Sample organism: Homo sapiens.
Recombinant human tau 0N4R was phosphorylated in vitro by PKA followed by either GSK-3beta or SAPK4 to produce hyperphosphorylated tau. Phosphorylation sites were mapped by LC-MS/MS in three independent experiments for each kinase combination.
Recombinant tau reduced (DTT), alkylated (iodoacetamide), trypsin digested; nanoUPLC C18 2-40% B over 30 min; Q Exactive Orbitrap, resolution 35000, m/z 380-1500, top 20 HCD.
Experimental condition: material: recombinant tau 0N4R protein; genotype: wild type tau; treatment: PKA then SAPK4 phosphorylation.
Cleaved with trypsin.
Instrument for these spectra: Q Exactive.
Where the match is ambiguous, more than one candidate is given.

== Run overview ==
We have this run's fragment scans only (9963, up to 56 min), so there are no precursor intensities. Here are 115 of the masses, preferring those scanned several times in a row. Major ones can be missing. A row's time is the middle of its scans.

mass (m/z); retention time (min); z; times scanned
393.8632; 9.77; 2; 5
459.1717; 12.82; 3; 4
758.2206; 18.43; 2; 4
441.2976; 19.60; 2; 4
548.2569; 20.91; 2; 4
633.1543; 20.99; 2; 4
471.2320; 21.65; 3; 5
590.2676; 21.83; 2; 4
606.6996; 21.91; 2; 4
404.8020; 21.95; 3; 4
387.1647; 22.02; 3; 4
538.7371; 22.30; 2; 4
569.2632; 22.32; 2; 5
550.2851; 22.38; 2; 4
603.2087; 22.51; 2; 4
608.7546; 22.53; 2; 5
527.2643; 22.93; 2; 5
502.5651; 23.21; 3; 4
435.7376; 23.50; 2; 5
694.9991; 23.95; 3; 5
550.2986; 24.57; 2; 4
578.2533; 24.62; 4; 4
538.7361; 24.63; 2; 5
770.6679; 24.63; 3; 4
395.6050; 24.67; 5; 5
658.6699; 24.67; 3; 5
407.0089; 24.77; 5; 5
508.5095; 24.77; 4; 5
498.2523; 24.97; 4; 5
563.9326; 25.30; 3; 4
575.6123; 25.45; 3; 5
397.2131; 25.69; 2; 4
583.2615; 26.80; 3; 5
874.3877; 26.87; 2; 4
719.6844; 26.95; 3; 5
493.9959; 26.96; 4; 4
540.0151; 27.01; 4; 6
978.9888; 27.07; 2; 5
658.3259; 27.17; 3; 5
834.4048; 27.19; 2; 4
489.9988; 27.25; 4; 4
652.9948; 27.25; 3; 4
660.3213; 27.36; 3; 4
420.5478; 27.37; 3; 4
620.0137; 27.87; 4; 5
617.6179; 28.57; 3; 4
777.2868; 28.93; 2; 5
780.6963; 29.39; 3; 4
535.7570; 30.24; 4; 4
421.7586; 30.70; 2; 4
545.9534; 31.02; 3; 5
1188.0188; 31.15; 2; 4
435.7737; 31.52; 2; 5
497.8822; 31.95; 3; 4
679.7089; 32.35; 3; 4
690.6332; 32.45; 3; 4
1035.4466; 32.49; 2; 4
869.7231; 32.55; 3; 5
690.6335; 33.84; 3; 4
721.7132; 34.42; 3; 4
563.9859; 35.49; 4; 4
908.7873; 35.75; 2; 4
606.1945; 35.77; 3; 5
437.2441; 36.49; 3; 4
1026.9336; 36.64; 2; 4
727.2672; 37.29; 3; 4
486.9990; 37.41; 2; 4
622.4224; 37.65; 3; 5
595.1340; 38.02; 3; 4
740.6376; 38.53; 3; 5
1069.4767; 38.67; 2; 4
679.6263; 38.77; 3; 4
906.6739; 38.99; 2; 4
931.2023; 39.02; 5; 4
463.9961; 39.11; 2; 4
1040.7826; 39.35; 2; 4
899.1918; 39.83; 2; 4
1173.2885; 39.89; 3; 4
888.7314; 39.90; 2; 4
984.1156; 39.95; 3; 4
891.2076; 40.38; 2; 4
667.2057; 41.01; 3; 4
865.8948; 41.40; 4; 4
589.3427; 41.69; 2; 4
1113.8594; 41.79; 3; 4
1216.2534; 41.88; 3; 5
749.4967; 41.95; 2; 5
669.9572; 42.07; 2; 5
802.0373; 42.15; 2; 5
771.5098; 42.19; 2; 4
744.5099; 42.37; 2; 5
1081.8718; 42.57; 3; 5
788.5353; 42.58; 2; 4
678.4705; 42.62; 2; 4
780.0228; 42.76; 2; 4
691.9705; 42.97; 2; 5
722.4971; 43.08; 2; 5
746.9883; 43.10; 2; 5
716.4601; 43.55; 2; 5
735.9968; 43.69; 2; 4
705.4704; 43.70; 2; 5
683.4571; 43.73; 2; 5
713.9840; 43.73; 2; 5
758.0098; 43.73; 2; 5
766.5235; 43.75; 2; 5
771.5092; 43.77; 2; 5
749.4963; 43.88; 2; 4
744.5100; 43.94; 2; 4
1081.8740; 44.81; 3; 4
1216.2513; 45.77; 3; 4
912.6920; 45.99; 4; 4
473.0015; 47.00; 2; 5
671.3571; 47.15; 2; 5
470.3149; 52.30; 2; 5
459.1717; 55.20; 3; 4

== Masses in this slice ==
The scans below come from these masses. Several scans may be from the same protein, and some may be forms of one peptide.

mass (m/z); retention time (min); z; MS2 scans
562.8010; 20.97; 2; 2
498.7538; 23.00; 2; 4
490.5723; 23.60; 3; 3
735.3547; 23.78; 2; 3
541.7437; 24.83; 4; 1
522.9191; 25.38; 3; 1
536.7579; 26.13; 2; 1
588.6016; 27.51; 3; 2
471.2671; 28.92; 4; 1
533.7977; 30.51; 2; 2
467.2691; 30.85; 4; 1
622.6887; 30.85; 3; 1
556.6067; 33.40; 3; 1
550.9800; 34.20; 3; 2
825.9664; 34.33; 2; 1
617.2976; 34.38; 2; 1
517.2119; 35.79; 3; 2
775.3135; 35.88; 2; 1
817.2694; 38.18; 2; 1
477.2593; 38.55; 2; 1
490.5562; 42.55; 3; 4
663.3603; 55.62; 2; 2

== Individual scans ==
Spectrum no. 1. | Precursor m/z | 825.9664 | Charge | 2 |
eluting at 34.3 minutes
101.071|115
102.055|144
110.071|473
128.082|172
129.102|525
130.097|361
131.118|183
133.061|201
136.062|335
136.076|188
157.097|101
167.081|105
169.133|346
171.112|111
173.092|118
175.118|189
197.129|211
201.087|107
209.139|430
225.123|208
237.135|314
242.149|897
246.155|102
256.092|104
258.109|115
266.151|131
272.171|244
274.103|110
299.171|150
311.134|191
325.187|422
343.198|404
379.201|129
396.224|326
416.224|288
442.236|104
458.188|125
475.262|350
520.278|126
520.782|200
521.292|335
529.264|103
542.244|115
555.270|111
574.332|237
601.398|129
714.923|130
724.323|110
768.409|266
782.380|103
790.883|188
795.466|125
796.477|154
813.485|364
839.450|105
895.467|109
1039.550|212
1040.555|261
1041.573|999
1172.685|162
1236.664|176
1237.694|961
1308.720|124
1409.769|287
Ranking:
- LQTAPVPMPDLKNVK, probability 90%
Protein: Microtubule-associated protein tau (MAPT, P10636)
Explained peaks:
Q immonium	101.071
y1-H2O	129.102
b2-NH3	225.123
b2	242.149
b3-H2O	325.187
b3	343.198
b4-H2O	396.224
y9²⁺	521.292
y5	601.398
y7-H2O	795.466
y7	813.485
y9	1041.573
y11	1237.694
y12	1308.720
y13	1409.769

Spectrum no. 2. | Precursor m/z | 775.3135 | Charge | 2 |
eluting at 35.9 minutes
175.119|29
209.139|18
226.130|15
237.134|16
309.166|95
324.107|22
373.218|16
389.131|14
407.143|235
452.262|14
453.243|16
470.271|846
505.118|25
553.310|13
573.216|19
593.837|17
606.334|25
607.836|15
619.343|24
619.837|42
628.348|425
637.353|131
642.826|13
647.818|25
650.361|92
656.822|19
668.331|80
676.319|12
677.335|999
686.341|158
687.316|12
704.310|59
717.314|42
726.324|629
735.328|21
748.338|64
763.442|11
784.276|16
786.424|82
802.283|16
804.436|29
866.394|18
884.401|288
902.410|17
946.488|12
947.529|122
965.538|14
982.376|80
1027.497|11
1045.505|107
Ranking:
- S(ph)RT(ph)PSLPT(ph)PPTR, probability 99%
Protein: Microtubule-associated protein tau (MAPT, P10636)
Explained peaks:
y1	175.119
b2-H3PO4	226.130
b2	324.107
y3	373.218
b3-H3PO4	407.143
y4-H2O	452.262
y4-NH3	453.243
y4	470.271
b3	505.118
y5-H3PO4	553.310
y11-H3PO4²⁺	642.826
y6-H3PO4	650.361
b6-H3PO4	704.310
precursor-H3PO4²⁺	726.324
y6	748.338
y7-H3PO4	763.442
b6-H2O	784.276
b6	802.283
y9-H3PO4	947.529
b8-H3PO4	982.376
y9-H2O	1027.497
y9	1045.505

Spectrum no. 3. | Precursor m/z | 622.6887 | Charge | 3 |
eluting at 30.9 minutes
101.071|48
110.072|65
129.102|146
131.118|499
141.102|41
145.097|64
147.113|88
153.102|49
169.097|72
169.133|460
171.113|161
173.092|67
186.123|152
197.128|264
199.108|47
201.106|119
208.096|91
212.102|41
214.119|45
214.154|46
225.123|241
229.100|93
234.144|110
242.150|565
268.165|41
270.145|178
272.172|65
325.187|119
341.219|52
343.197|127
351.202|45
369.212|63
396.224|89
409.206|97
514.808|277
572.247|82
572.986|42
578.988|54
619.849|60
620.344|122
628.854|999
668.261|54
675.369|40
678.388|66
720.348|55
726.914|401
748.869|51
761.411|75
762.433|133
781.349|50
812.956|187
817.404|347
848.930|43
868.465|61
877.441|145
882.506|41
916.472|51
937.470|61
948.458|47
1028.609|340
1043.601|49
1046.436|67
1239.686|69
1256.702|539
Against scan 1, the neutral mass is about 215.13 Da heavier. Shared peaks include scan 1's b2 and b3. Moved by the same mass, divided by the ion's charge: scan 1's y7 to 1028.609 (y9 here), y9 to 1256.702 (y11 here), y9²⁺ to 628.854 (y11²⁺ here).
Ranking:
- LQTAPVPMPDLKNVKSK, probability 99%
Protein: Microtubule-associated protein tau (MAPT, P10636)
Explained peaks:
Q immonium	101.071
y1-H2O	129.102
internal-AP-CO	141.102
internal-TA-CO	145.097
y1	147.113
internal-AP	169.097
internal-PV-CO	169.133
internal-TA	173.092
internal-NV-CO	186.123
internal-PV	197.128
internal-PM-CO	201.106
internal-NV	214.119
a2	214.154
b2-NH3	225.123
internal-PM	229.100
y2	234.144
b2	242.150
internal-APV	268.165
internal-TAP	270.145
b3-H2O	325.187
b3	343.197
internal-TAPV	369.212
b4-H2O	396.224
y9²⁺	514.808
y11-H2O²⁺	619.849
y11-NH3²⁺	620.344
y11²⁺	628.854
y12²⁺	678.388
y13²⁺	726.914
y14²⁺	762.433
y15²⁺	812.956
y16-NH3²⁺	868.465
y9	1028.609
y11	1256.702

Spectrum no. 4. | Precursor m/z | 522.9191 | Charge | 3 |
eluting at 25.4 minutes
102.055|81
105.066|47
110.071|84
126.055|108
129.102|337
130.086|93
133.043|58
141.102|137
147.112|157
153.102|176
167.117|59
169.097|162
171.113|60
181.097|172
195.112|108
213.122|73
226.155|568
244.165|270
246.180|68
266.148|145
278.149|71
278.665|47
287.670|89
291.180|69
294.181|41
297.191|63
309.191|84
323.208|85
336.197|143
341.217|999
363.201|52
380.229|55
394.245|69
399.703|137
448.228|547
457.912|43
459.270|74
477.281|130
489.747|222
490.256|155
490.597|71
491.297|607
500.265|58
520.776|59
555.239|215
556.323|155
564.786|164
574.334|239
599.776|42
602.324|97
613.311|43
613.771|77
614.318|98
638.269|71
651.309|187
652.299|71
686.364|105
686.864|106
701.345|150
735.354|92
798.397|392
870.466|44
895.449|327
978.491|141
Ranking:
- PPAPKT(ph)PPSSGEPPK, probability 90%
Protein: Microtubule-associated protein tau (MAPT, P10636)
Explained peaks:
E immonium	102.055
y1-H2O	129.102
y1-NH3	130.086
internal-PA-CO	141.102
y1	147.112
a2	167.117
internal-PA	169.097
y3²⁺	171.113
b2	195.112
y2-H2O	226.155
y2	244.165
b3	266.148
b6-H3PO4²⁺	287.670
internal-APK	297.191
y3-H2O	323.208
b7-H3PO4²⁺	336.197
y3	341.217
b4	363.201
internal-PAPK	394.245
y8²⁺	399.703
y9²⁺	448.228
y10-H3PO4²⁺	489.747
b5	491.297
b11-H3PO4²⁺	500.265
internal-PPSSGE	555.239
b12-H3PO4²⁺	564.786
b6-H3PO4	574.334
y12-H3PO4²⁺	602.324
b13-H3PO4²⁺	613.311
b12²⁺	613.771
y6	614.318
y12²⁺	651.309
y14-H3PO4²⁺	686.364
y14-H3PO4²⁺ M+1	686.864
y7	701.345
y14²⁺	735.354
y8	798.397
y9	895.449
y10-H3PO4	978.491

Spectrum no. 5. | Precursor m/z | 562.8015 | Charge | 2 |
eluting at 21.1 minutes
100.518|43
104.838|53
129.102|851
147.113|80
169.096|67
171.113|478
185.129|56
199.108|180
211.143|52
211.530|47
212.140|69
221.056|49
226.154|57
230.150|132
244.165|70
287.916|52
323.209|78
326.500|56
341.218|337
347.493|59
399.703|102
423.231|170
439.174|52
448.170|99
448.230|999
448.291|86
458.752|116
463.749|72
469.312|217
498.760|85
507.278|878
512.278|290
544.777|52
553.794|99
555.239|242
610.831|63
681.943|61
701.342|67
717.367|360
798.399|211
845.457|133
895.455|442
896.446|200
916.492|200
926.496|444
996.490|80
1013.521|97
Compared with scan 4, the neutral mass is about 442.15 Da lighter. The peaks in common include that scan's y1, y2, y3, y7, y8, y8²⁺, y9 and y9²⁺.
Ranking:
- KTPPSSGEPPK, probability 99%
Protein: Microtubule-associated protein tau (MAPT, P10636)
Explained peaks:
y1-H2O	129.102
y1	147.113
b2-H2O	212.140
y2-H2O	226.154
b2	230.150
y2	244.165
y3-H2O	323.209
y3	341.218
y8²⁺	399.703
y9²⁺	448.230
precursor-H2O²⁺	553.794
internal-PPSSGE	555.239
y7	701.342
y8	798.399
y9	895.455
y10	996.490

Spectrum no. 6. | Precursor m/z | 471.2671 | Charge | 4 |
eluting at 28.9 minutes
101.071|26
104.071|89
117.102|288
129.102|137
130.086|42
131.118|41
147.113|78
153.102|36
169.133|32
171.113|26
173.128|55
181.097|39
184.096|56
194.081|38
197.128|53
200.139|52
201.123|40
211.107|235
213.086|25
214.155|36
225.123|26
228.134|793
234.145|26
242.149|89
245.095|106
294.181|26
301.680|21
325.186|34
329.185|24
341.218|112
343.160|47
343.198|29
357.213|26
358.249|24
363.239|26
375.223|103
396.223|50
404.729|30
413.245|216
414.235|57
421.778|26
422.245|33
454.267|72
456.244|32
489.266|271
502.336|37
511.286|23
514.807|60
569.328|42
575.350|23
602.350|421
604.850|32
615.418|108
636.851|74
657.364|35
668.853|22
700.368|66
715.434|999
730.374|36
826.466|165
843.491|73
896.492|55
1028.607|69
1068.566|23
Against scan 3, this peptide measures about 16.00 Da heavier. The peaks in common include that scan's b2, b3, y1, y2, y9 and y9²⁺. Moved by the same mass, divided by the ion's charge: that scan's y11²⁺ to 636.851.
Ranking:
- LQTAPVPM(ox)PDLKNVKSK, probability 90%
Protein: Microtubule-associated protein tau (MAPT, P10636)
Explained peaks:
Q immonium	101.071
y1-H2O	129.102
y1-NH3	130.086
y1	147.113
a2	214.155
b2-NH3	225.123
y2	234.145
b2	242.149
b3-H2O	325.186
b3	343.198
b4-H2O	396.223
b4	414.235
b5	511.286
y9²⁺	514.807
y5	575.350
y11-CH4SO²⁺	604.850
y11²⁺	636.851
y9	1028.607

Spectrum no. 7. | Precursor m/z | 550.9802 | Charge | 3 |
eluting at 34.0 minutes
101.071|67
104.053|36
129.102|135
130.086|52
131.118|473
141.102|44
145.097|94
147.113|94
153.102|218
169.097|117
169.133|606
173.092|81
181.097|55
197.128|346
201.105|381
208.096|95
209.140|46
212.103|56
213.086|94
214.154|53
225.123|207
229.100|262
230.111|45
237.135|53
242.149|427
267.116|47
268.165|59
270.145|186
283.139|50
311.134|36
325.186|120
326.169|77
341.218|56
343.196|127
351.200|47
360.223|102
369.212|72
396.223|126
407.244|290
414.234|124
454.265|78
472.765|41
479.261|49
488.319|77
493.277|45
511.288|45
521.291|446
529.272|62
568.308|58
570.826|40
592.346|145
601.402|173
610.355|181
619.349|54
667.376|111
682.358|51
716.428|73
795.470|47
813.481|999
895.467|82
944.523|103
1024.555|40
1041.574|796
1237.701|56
The same neutral mass as scan 1, in a different charge state and at about the same time. The peaks in common include that scan's b2, b3, y5, y7, y9, y9²⁺ and y11.
Ranking:
- LQTAPVPMPDLKNVK, probability 99%
Protein: Microtubule-associated protein tau (MAPT, P10636)
Explained peaks:
Q immonium	101.071
M immonium	104.053
y1-H2O	129.102
y1-NH3	130.086
internal-AP-CO	141.102
internal-TA-CO	145.097
y1	147.113
internal-AP	169.097
internal-PV-CO	169.133
internal-TA	173.092
internal-PV	197.128
internal-PM-CO	201.105
internal-QT-H2O	212.103
internal-PD	213.086
a2	214.154
b2-NH3	225.123
internal-PM	229.100
internal-QT	230.111
b2	242.149
internal-APV	268.165
internal-TAP	270.145
b3-H2O	325.186
b3-NH3	326.169
b3	343.196
y3	360.223
internal-TAPV	369.212
b4-H2O	396.223
y7²⁺	407.244
b4	414.234
internal-PDLK	454.265
y8²⁺	472.765
y4	488.319
b5-H2O	493.277
b5	511.288
y9²⁺	521.291
internal-PDLKN	568.308
y10²⁺	570.826
b6-H2O	592.346
y5	601.402
b6	610.355
y11²⁺	619.349
internal-PDLKNV	667.376
internal-PMPDLK	682.358
y6	716.428
y7-H2O	795.470
y7	813.481
y8	944.523
y9-NH3	1024.555
y9	1041.574
y11	1237.701

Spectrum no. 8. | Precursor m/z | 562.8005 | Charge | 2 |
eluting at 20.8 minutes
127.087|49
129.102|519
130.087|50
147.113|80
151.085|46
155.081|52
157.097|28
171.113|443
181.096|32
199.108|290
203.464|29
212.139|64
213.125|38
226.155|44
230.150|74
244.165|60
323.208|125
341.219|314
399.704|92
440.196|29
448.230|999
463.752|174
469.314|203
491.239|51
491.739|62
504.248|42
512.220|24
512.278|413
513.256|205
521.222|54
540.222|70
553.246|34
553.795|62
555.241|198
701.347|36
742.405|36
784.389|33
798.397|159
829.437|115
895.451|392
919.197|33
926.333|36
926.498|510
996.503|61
Same precursor as scan 5 and at about the same time. The peaks in common include scan 5's y2, y3, y7, y8, y8²⁺, y9, y9²⁺ and y10.
Ranking:
- KTPPSSGEPPK, probability 99%
Protein: Microtubule-associated protein tau (MAPT, P10636)
Explained peaks:
y1-H2O	129.102
y1-NH3	130.087
y1	147.113
b2-H2O	212.139
b2-NH3	213.125
y2-H2O	226.155
b2	230.150
y2	244.165
y3-H2O	323.208
y3	341.219
y8²⁺	399.704
y9²⁺	448.230
precursor-H2O²⁺	553.795
internal-PPSSGE	555.241
y7	701.347
b8	784.389
y8	798.397
y9	895.451
y10	996.503

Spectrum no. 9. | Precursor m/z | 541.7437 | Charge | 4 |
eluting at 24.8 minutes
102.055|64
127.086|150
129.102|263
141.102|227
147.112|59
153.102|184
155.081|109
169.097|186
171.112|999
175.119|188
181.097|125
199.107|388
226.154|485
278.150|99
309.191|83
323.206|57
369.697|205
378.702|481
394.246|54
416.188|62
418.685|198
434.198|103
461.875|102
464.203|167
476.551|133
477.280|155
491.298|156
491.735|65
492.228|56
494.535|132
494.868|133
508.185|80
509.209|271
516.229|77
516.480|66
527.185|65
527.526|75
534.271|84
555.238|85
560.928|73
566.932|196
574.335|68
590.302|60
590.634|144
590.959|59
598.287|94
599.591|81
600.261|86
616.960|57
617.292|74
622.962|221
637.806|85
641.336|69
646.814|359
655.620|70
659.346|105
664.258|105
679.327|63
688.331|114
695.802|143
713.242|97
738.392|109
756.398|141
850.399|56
Ranking:
- TPPAPKT(ph)PPSS(ph)GEPPKSGDR via the M+1 peak, probability 45%
- TPPAPKT(ph)PPS(ph)SGEPPKSGDR via the M+1 peak, probability 20%
- T(ph)PPAPKTPPSS(ph)GEPPKSGDR via the M+1 peak, probability 15%
- T(ph)PPAPKTPPS(ph)SGEPPKSGDR via the M+1 peak, probability 5%
Localization is not certain.
Protein: Microtubule-associated protein tau (MAPT, P10636)
Explained peaks for the leading candidate:
E immonium	102.055
internal-PA-CO	141.102
internal-PA	169.097
a2	171.112
y1	175.119
b2-H2O	181.097
b2	199.107
internal-PK	226.154
b3-H2O	278.150
internal-PPK	323.206
y7-H2O²⁺	369.697
y7²⁺	378.702
internal-PAPK	394.246
y4-H2O	416.188
y4	434.198
y13³⁺	464.203
internal-PPAPK	491.298
y19⁴⁺	516.229
y19⁴⁺ M+1	516.480
y10²⁺	555.238
b6-H2O	574.335
y12-H3PO4²⁺	598.287
y16³⁺	599.591
y6-H2O	641.336
y13-H3PO4²⁺	646.814
y18³⁺	655.620
y6	659.346
y13²⁺	695.802
y7-H2O	738.392
y7	756.398

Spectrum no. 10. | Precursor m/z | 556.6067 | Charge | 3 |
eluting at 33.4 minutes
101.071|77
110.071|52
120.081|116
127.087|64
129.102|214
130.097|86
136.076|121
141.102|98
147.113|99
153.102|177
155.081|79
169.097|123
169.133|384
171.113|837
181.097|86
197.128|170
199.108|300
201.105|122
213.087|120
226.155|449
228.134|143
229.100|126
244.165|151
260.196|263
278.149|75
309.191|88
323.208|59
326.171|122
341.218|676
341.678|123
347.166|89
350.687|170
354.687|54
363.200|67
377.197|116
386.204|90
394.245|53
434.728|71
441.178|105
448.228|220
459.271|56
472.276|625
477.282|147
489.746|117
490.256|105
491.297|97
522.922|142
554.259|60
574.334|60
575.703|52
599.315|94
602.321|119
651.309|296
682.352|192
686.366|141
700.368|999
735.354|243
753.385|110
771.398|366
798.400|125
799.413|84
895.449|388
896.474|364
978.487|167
Against scan 4, the neutral mass is about 101.06 Da heavier. Shared peaks include that scan's y2, y3, y3²⁺, y8, y9, y9²⁺, y12²⁺ and y14²⁺.
Ranking:
- TPPAPKT(ph)PPSSGEPPK, probability 99%
Protein: Microtubule-associated protein tau (MAPT, P10636)
Explained peaks:
y1-H2O	129.102
y1	147.113
y3²⁺	171.113
b2-H2O	181.097
b2	199.108
y2-H2O	226.155
y2	244.165
b3-H2O	278.149
y3-H2O	323.208
y3	341.218
internal-PPAP	363.200
internal-PAPK	394.245
y9²⁺	448.228
y10-H3PO4²⁺	489.746
internal-PPAPK	491.297
y15³⁺	522.922
b6-H2O	574.334
y12-H3PO4²⁺	602.321
y12²⁺	651.309
y14-H3PO4²⁺	686.366
y14²⁺	735.354
y8	798.400
y9	895.449
y10-H3PO4	978.487

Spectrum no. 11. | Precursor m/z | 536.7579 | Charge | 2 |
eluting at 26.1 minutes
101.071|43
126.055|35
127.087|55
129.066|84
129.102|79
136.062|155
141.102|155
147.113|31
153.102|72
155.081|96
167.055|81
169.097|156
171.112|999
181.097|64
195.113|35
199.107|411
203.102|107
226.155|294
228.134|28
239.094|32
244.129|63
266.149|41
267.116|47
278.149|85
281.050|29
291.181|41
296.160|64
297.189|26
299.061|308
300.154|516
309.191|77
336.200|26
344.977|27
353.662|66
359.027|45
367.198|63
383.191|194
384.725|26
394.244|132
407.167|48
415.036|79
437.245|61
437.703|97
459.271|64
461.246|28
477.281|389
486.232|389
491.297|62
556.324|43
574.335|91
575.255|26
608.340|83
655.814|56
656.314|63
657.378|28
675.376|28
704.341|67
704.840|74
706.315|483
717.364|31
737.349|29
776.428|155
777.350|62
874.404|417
Against scan 10, this peptide measures about 595.30 Da lighter. Recurring here: scan 10's b2. Shifted by that mass, divided by the ion's charge: that scan's y8 to 203.102 (y2 here), y9 to 300.154 (y3 here), y12²⁺ to 353.662 (y6²⁺ here), y14²⁺ to 437.703 (y8²⁺ here).
Ranking:
- TPPAPKT(ph)PPS, probability 98%
Protein: Microtubule-associated protein tau (MAPT, P10636)
Explained peaks:
internal-PA-CO	141.102
internal-PA	169.097
a2	171.112
b2-H2O	181.097
internal-PP	195.113
b2	199.107
y2	203.102
internal-PK	226.155
internal-PPA	266.149
b3-H2O	278.149
b3	296.160
y3	300.154
y6²⁺	353.662
b4	367.198
y4-H3PO4	383.191
internal-PAPK	394.244
internal-PKT(ph)	407.167
y9-H3PO4²⁺	437.245
y8²⁺	437.703
y9²⁺	486.232
internal-PPAPK	491.297
b6-H2O	574.335
internal-PAPKT(ph)	575.255
y6-H3PO4	608.340
b7-H3PO4	675.376
y6	706.315
y8-H3PO4	776.428
y7	777.350
y8	874.404

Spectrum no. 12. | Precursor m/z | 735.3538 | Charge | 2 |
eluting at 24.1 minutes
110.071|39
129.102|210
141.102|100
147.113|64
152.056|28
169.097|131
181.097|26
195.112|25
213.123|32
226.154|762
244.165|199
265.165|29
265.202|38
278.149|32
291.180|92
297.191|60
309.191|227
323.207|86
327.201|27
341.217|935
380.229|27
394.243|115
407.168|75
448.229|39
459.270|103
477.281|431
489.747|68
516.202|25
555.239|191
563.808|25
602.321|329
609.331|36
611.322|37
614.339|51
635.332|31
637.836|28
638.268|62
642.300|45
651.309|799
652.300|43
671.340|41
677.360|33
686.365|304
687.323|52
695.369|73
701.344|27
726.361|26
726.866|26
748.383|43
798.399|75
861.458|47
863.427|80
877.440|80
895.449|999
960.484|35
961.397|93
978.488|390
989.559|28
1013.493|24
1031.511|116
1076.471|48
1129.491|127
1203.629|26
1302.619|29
Relative to scan 4, this peptide measures about 97.04 Da lighter. The peaks in common include scan 4's y1, y2, y3, y7, y8, y9, y9²⁺ and y12²⁺.
Ranking:
- PAPKT(ph)PPSSGEPPK, probability 99%
Protein: Microtubule-associated protein tau (MAPT, P10636)
Explained peaks:
y1-H2O	129.102
a2	141.102
y1	147.113
b2	169.097
internal-PP	195.112
y2-H2O	226.154
y2	244.165
internal-APK	297.191
y3-H2O	323.207
y3	341.217
b4	394.243
internal-PKT(ph)	407.168
y9²⁺	448.229
b5-H3PO4	477.281
y10-H3PO4²⁺	489.747
internal-PPSSGE	555.239
y12-H3PO4²⁺	602.321
y13-H3PO4²⁺	637.836
y12-H2O²⁺	642.300
y12²⁺	651.309
precursor-H3PO4²⁺	686.365
y7	701.344
y8	798.399
y9-H2O	877.440
y9	895.449
y10-H3PO4	978.488
b11-H3PO4	1031.511
y10	1076.471
b11	1129.491
y12-H3PO4	1203.629

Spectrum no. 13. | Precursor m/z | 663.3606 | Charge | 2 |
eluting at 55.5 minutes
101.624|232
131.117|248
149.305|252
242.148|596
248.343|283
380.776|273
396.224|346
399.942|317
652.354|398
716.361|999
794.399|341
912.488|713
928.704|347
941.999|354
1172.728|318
Relative to scan 1, the neutral mass is about 325.21 Da lighter. Recurring here: that scan's b2. Moved by the same mass: scan 1's y9 to 716.361 (y6 here), y11 to 912.488 (y8 here).
Ranking:
- LQTAPVPM(ox)PDLK, probability 90%
Protein: Microtubule-associated protein tau (MAPT, P10636)
Explained peaks:
b2	242.148
b4-H2O	396.224
y6	716.361
y8	912.488

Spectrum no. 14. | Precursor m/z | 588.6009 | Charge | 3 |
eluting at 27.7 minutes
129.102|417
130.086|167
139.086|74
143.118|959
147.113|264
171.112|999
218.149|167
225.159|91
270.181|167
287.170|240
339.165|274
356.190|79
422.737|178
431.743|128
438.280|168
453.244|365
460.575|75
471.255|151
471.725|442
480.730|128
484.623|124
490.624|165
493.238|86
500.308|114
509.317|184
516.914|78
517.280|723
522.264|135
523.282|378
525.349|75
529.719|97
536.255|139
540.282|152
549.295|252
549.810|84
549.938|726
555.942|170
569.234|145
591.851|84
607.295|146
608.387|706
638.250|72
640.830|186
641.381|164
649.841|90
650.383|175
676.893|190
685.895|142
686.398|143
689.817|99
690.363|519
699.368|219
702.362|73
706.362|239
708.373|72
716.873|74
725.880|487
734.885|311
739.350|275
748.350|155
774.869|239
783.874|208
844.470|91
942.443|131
Ranking:
- VAVVRT(ph)PPKS(ph)PSS(ph)AK, probability 90%
- VAVVRT(ph)PPKS(ph)PS(ph)SAK, probability 10%
Localization is not certain.
Protein: Microtubule-associated protein tau (MAPT, P10636)
Explained peaks for the leading candidate:
y1-H2O	129.102
y1-NH3	130.086
a2	143.118
y1	147.113
b2	171.112
y2	218.149
b3	270.181
y3-H3PO4	287.170
y5-H3PO4	471.255
y9-H3PO4²⁺	480.730
b5	525.349
y9²⁺	529.719
internal-VVRT(ph)	536.255
b10-H3PO4²⁺	549.295
precursor-H3PO4³⁺	555.942
y5	569.234
b6-H3PO4	608.387
y6-H3PO4	638.250
b6	706.362
y13-H3PO4²⁺	748.350
y14-H3PO4²⁺	783.874

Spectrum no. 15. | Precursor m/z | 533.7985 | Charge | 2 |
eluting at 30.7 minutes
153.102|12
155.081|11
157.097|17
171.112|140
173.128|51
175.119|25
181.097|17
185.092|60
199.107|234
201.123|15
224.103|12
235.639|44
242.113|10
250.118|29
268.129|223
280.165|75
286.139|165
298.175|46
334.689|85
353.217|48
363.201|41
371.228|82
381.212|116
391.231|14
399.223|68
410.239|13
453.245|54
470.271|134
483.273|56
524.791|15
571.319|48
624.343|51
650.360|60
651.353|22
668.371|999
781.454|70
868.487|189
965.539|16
Ranking:
- TPSLPTPPTR, probability 99%
Protein: Microtubule-associated protein tau (MAPT, P10636)
Explained peaks:
internal-PS-CO	157.097
a2	171.112
internal-SL-CO	173.128
y1	175.119
b2-H2O	181.097
internal-PS	185.092
b2	199.107
internal-SL	201.123
b3-H2O	268.129
internal-PSL-H2O	280.165
b3	286.139
internal-PSL	298.175
y6²⁺	334.689
a4	371.228
b4-H2O	381.212
y7²⁺	391.231
b4	399.223
y4-NH3	453.245
y4	470.271
y9²⁺	483.273
precursor-H2O²⁺	524.791
y5	571.319
y6-H2O	650.360
y6	668.371
y7	781.454
y8	868.487
y9	965.539

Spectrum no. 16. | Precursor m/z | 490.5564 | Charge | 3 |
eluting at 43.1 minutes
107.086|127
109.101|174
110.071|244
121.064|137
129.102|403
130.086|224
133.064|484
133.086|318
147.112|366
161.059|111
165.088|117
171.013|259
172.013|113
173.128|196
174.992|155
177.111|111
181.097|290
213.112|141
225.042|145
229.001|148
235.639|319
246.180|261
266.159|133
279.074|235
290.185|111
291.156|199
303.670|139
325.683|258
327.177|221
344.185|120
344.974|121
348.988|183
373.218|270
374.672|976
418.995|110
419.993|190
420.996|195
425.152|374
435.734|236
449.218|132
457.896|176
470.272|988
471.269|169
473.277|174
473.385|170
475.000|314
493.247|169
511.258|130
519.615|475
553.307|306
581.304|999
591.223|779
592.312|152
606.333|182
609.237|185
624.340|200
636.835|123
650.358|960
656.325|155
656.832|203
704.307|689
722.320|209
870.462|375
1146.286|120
Relative to scan 2, the neutral mass is about 79.97 Da lighter. Shared peaks include that scan's y3 and y4. Shifted by that mass: scan 2's b3 to 425.152, b6 to 722.320.
Ranking:
- SRT(ph)PSLPT(ph)PPTR, probability 70%
- S(ph)RTPSLPT(ph)PPTR, probability 20%
Localization is not certain.
Protein: Microtubule-associated protein tau (MAPT, P10636)
Explained peaks for the leading candidate:
y4²⁺	235.639
internal-T(ph)P	279.074
y6-H3PO4²⁺	325.683
b3-H3PO4	327.177
y3	373.218
y6²⁺	374.672
b3	425.152
precursor-H3PO4³⁺	457.896
y4	470.272
b5-H3PO4	511.258
y5-H3PO4	553.307
b5-H2O	591.223
b5	609.237
b6-H3PO4	624.340
y6-H3PO4	650.358
b6-H2O	704.307
b6	722.320

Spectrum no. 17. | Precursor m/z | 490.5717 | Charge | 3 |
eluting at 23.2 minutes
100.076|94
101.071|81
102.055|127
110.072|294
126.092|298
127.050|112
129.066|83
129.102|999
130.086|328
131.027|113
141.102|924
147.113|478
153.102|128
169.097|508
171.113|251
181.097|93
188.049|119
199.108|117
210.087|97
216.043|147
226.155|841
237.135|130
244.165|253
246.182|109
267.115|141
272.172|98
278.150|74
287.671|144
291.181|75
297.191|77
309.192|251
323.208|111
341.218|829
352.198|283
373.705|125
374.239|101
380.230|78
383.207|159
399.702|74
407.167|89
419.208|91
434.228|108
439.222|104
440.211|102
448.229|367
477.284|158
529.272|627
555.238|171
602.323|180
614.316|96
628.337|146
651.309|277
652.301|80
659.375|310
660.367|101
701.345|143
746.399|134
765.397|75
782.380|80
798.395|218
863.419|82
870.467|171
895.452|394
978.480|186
The same neutral mass as scan 12, at another charge. Recurring here: that scan's y1, y2, y3, y7, y8, y9, y9²⁺ and y12²⁺.
Ranking:
- PAPKT(ph)PPSSGEPPK, probability 99%
Protein: Microtubule-associated protein tau (MAPT, P10636)
Explained peaks:
E immonium	102.055
y1-H2O	129.102
y1-NH3	130.086
a2	141.102
y1	147.113
b2	169.097
y3²⁺	171.113
y2-H2O	226.155
y2	244.165
b6-H3PO4²⁺	287.671
internal-APK	297.191
y3-H2O	323.208
y3	341.218
y8²⁺	399.702
internal-PKT(ph)	407.167
y9-H2O²⁺	439.222
y9²⁺	448.229
b5-H3PO4	477.284
internal-PPSSGE	555.238
y12-H3PO4²⁺	602.323
y6	614.316
y12²⁺	651.309
y7	701.345
y8	798.395
y9	895.452
y10-H3PO4	978.480

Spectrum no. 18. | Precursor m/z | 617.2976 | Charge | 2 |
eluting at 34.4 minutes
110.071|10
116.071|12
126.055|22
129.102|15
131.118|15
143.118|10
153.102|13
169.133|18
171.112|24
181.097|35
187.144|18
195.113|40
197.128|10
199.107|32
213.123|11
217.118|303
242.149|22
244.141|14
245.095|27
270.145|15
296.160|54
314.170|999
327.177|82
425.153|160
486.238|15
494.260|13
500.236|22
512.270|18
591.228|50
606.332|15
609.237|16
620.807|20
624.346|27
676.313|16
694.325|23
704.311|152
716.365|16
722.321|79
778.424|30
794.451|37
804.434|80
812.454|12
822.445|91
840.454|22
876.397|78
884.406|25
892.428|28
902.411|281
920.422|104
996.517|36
Ranking:
- SRT(ph)PSLPTPPT, probability 98%
Protein: Microtubule-associated protein tau (MAPT, P10636)
Explained peaks:
internal-PP	195.113
y2-H2O	199.107
y2	217.118
b2	244.141
y3-H2O	296.160
y3	314.170
b3-H3PO4	327.177
b3	425.153
y5-H2O	494.260
b9-H2O²⁺	500.236
y5	512.270
b5-H2O	591.228
b5	609.237
b6-H3PO4	624.346
a6	694.325
b6-H2O	704.311
b6	722.321
b8-H3PO4	822.445
a8	892.428
b8-H2O	902.411
b8	920.422

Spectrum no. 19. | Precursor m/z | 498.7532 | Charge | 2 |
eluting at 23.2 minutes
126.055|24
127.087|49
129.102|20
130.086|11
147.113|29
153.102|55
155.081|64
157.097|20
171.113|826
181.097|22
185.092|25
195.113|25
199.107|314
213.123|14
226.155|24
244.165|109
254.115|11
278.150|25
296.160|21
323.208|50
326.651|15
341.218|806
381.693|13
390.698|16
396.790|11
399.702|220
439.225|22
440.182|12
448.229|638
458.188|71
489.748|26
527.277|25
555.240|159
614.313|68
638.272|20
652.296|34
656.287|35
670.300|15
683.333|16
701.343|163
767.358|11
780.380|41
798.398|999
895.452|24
Relative to scan 8, this peptide measures about 128.09 Da lighter. Recurring here: that scan's y1, y2, y3, y7, y8, y8²⁺, y9 and y9²⁺. Moved by the same mass: scan 8's b8 to 656.287 (b7 here).
Ranking:
- TPPSSGEPPK, probability 99%
Protein: Microtubule-associated protein tau (MAPT, P10636)
Explained peaks:
y1-H2O	129.102
y1-NH3	130.086
y1	147.113
internal-PS-CO	157.097
a2	171.113
b2-H2O	181.097
internal-PS	185.092
internal-PP	195.113
b2	199.107
y2-H2O	226.155
y2	244.165
b3-H2O	278.150
b3	296.160
y3-H2O	323.208
y3	341.218
y8-H2O²⁺	390.698
y8²⁺	399.702
y9-H2O²⁺	439.225
y9²⁺	448.229
internal-PSSGE	458.188
precursor-H2O²⁺	489.748
y5	527.277
internal-PPSSGE	555.240
y6	614.313
b7-H2O	638.272
b7	656.287
y7-H2O	683.333
y7	701.343
y8-H2O	780.380
y8	798.398
y9	895.452

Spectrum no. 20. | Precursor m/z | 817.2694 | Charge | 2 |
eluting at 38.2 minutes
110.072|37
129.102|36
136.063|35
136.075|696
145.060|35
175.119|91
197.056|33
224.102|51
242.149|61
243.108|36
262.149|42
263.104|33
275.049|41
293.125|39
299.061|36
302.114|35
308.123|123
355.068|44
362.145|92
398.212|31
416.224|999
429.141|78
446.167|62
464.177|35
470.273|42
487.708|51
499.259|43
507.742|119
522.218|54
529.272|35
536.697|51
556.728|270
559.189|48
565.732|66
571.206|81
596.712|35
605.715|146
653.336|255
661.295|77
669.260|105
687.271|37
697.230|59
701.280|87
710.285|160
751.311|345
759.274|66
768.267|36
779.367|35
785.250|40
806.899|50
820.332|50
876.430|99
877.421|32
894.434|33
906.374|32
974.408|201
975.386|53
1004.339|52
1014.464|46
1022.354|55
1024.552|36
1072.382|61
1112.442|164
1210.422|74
Ranking:
- SGYSS(ph)PGS(ph)PGT(ph)PGSR, probability 95%
- SGYS(ph)SPGS(ph)PGT(ph)PGSR, probability 5%
Localization is not certain.
Protein: Microtubule-associated protein tau (MAPT, P10636)
Explained peaks for the leading candidate:
Y immonium	136.075
b2	145.060
y1	175.119
y2	262.149
b3	308.123
y4-H2O	398.212
y4	416.224
b5-H3PO4	464.177
y10-H3PO4²⁺	487.708
y5-H3PO4	499.259
y10²⁺	536.697
y11-H3PO4²⁺	571.206
y7-H3PO4	653.336
y7	751.311
b8-H3PO4	785.250
y8-H3PO4	820.332
y10-H3PO4	974.408
y10	1072.382

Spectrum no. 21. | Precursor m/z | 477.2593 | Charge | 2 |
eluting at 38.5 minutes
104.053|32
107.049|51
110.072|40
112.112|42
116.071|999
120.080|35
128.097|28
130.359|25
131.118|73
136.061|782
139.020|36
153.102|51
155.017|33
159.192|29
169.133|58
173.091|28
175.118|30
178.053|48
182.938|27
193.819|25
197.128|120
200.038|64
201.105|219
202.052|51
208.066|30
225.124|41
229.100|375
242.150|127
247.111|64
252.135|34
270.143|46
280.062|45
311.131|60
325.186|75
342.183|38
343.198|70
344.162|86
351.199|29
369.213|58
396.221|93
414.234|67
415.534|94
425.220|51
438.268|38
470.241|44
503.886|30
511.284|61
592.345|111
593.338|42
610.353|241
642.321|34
Compared with scan 1, this peptide measures about 697.41 Da lighter. The peaks in common include scan 1's b2 and b3. Moved by the same mass: that scan's y7 to 116.071 (y1 here), y9 to 344.162 (y3 here).
Ranking:
- LQTAPVPMP, probability 99%
Protein: Microtubule-associated protein tau (MAPT, P10636)
Explained peaks:
M immonium	104.053
y1	116.071
internal-PV-CO	169.133
internal-TA	173.091
internal-PV	197.128
b2-NH3	225.124
y2-H2O	229.100
b2	242.150
y2	247.111
internal-TAP-H2O	252.135
internal-TAP	270.143
b3-H2O	325.186
b3	343.198
y3	344.162
internal-TAPV	369.213
b4-H2O	396.221
b4	414.234
y4-H2O	425.220
b5	511.284
b6-H2O	592.345
b6	610.353

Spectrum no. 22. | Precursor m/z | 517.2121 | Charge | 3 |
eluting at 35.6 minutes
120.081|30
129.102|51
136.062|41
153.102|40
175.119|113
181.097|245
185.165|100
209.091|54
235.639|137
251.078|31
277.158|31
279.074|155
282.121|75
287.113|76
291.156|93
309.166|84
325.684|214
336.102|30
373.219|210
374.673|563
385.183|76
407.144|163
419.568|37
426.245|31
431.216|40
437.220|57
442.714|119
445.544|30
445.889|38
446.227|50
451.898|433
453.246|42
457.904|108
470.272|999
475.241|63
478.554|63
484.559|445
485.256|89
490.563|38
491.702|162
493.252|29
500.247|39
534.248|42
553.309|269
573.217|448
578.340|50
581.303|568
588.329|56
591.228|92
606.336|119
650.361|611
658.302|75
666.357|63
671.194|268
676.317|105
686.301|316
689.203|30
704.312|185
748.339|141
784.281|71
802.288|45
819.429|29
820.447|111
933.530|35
The same neutral mass as scan 2, at another charge and at about the same time. Shared peaks include that scan's b6, y1, y3, y4 and y6.
Ranking:
- S(ph)RT(ph)PSLPT(ph)PPTR, probability 98%
Protein: Microtubule-associated protein tau (MAPT, P10636)
Explained peaks:
y1	175.119
y4²⁺	235.639
internal-T(ph)P-CO	251.078
y5-H3PO4²⁺	277.158
internal-T(ph)P	279.074
y6-H3PO4²⁺	325.684
b5-H2O²⁺	336.102
y3	373.219
y6²⁺	374.673
b3-H3PO4	407.144
y7²⁺	431.216
y4-NH3	453.246
y4	470.272
y5-H3PO4	553.309
b5-H3PO4	591.228
y6-H3PO4	650.361
b5-H2O	671.194
b5	689.203
b6-H3PO4	704.312
y6	748.339
b6-H2O	784.281
b6	802.288

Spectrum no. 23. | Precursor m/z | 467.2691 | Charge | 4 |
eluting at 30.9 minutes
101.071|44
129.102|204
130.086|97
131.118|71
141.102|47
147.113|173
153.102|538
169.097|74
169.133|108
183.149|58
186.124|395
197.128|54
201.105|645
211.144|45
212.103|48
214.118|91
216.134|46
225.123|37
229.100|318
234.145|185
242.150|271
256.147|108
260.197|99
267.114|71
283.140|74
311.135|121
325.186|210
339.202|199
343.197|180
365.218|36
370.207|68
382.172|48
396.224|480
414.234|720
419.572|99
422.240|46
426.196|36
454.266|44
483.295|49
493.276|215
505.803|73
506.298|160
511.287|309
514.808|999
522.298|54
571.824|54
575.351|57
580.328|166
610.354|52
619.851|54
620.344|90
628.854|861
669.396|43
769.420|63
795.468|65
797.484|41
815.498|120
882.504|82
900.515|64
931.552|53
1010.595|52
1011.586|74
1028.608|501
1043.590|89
Same neutral mass as scan 3, at another charge and at about the same time. Shared peaks include scan 3's b2, b3, y1, y2, y9, y9²⁺ and y11²⁺.
Ranking:
- LQTAPVPMPDLKNVKSK, probability 99%
Protein: Microtubule-associated protein tau (MAPT, P10636)
Explained peaks:
Q immonium	101.071
y1-H2O	129.102
y1-NH3	130.086
internal-AP-CO	141.102
y1	147.113
internal-AP	169.097
internal-PV-CO	169.133
internal-NV-CO	186.124
internal-PV	197.128
internal-PM-CO	201.105
internal-NV	214.118
y2-H2O	216.134
b2-NH3	225.123
internal-PM	229.100
y2	234.145
b2	242.150
b3-H2O	325.186
b3	343.197
internal-APVP	365.218
b4-H2O	396.224
b4	414.234
y11³⁺	419.572
internal-PDLK	454.266
a5	483.295
b5-H2O	493.276
y9-H2O²⁺	505.803
y9-NH3²⁺	506.298
b5	511.287
y9²⁺	514.808
y5	575.351
y10²⁺	580.328
b6	610.354
y11-H2O²⁺	619.851
y11-NH3²⁺	620.344
y11²⁺	628.854
y8	931.552
y9-H2O	1010.595
y9-NH3	1011.586
y9	1028.608

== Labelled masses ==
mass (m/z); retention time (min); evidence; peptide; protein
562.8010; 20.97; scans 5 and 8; KTPPSSGEPPK; MAPT
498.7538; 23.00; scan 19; TPPSSGEPPK; MAPT
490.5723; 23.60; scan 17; PAPKT(ph)PPSSGEPPK; MAPT
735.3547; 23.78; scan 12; PAPKT(ph)PPSSGEPPK; MAPT
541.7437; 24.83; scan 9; TPPAPKT(ph)PPSS(ph)GEPPKSGDR via the M+1 peak (site uncertain); MAPT
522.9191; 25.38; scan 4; PPAPKT(ph)PPSSGEPPK; MAPT
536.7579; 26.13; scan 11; TPPAPKT(ph)PPS; MAPT
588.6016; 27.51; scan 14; VAVVRT(ph)PPKS(ph)PSS(ph)AK (site uncertain); MAPT
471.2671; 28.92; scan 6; LQTAPVPM(ox)PDLKNVKSK; MAPT
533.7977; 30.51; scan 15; TPSLPTPPTR; MAPT
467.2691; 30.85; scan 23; LQTAPVPMPDLKNVKSK; MAPT
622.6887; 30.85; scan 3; LQTAPVPMPDLKNVKSK; MAPT
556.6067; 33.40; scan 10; TPPAPKT(ph)PPSSGEPPK; MAPT
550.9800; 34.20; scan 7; LQTAPVPMPDLKNVK; MAPT
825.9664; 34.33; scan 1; LQTAPVPMPDLKNVK; MAPT
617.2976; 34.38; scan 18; SRT(ph)PSLPTPPT; MAPT
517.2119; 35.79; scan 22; S(ph)RT(ph)PSLPT(ph)PPTR; MAPT
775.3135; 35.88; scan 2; S(ph)RT(ph)PSLPT(ph)PPTR; MAPT
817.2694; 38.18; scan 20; SGYSS(ph)PGS(ph)PGT(ph)PGSR (site uncertain); MAPT
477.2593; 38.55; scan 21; LQTAPVPMP; MAPT
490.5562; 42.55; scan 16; SRT(ph)PSLPT(ph)PPTR (site uncertain); MAPT
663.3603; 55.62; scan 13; LQTAPVPM(ox)PDLK; MAPT

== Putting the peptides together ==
- Scans 1, 2, 3, 4, 5, 6, 7, 8, 9, 10, 11, 12, 13, 14, 15, 16, 17, 18, 19, 20, 21, 22 and 23: 16 peptides of Microtubule-associated protein tau (MAPT, P10636). These scans cover residues 492-538, 543-557 and 560-576 of its 758 residues.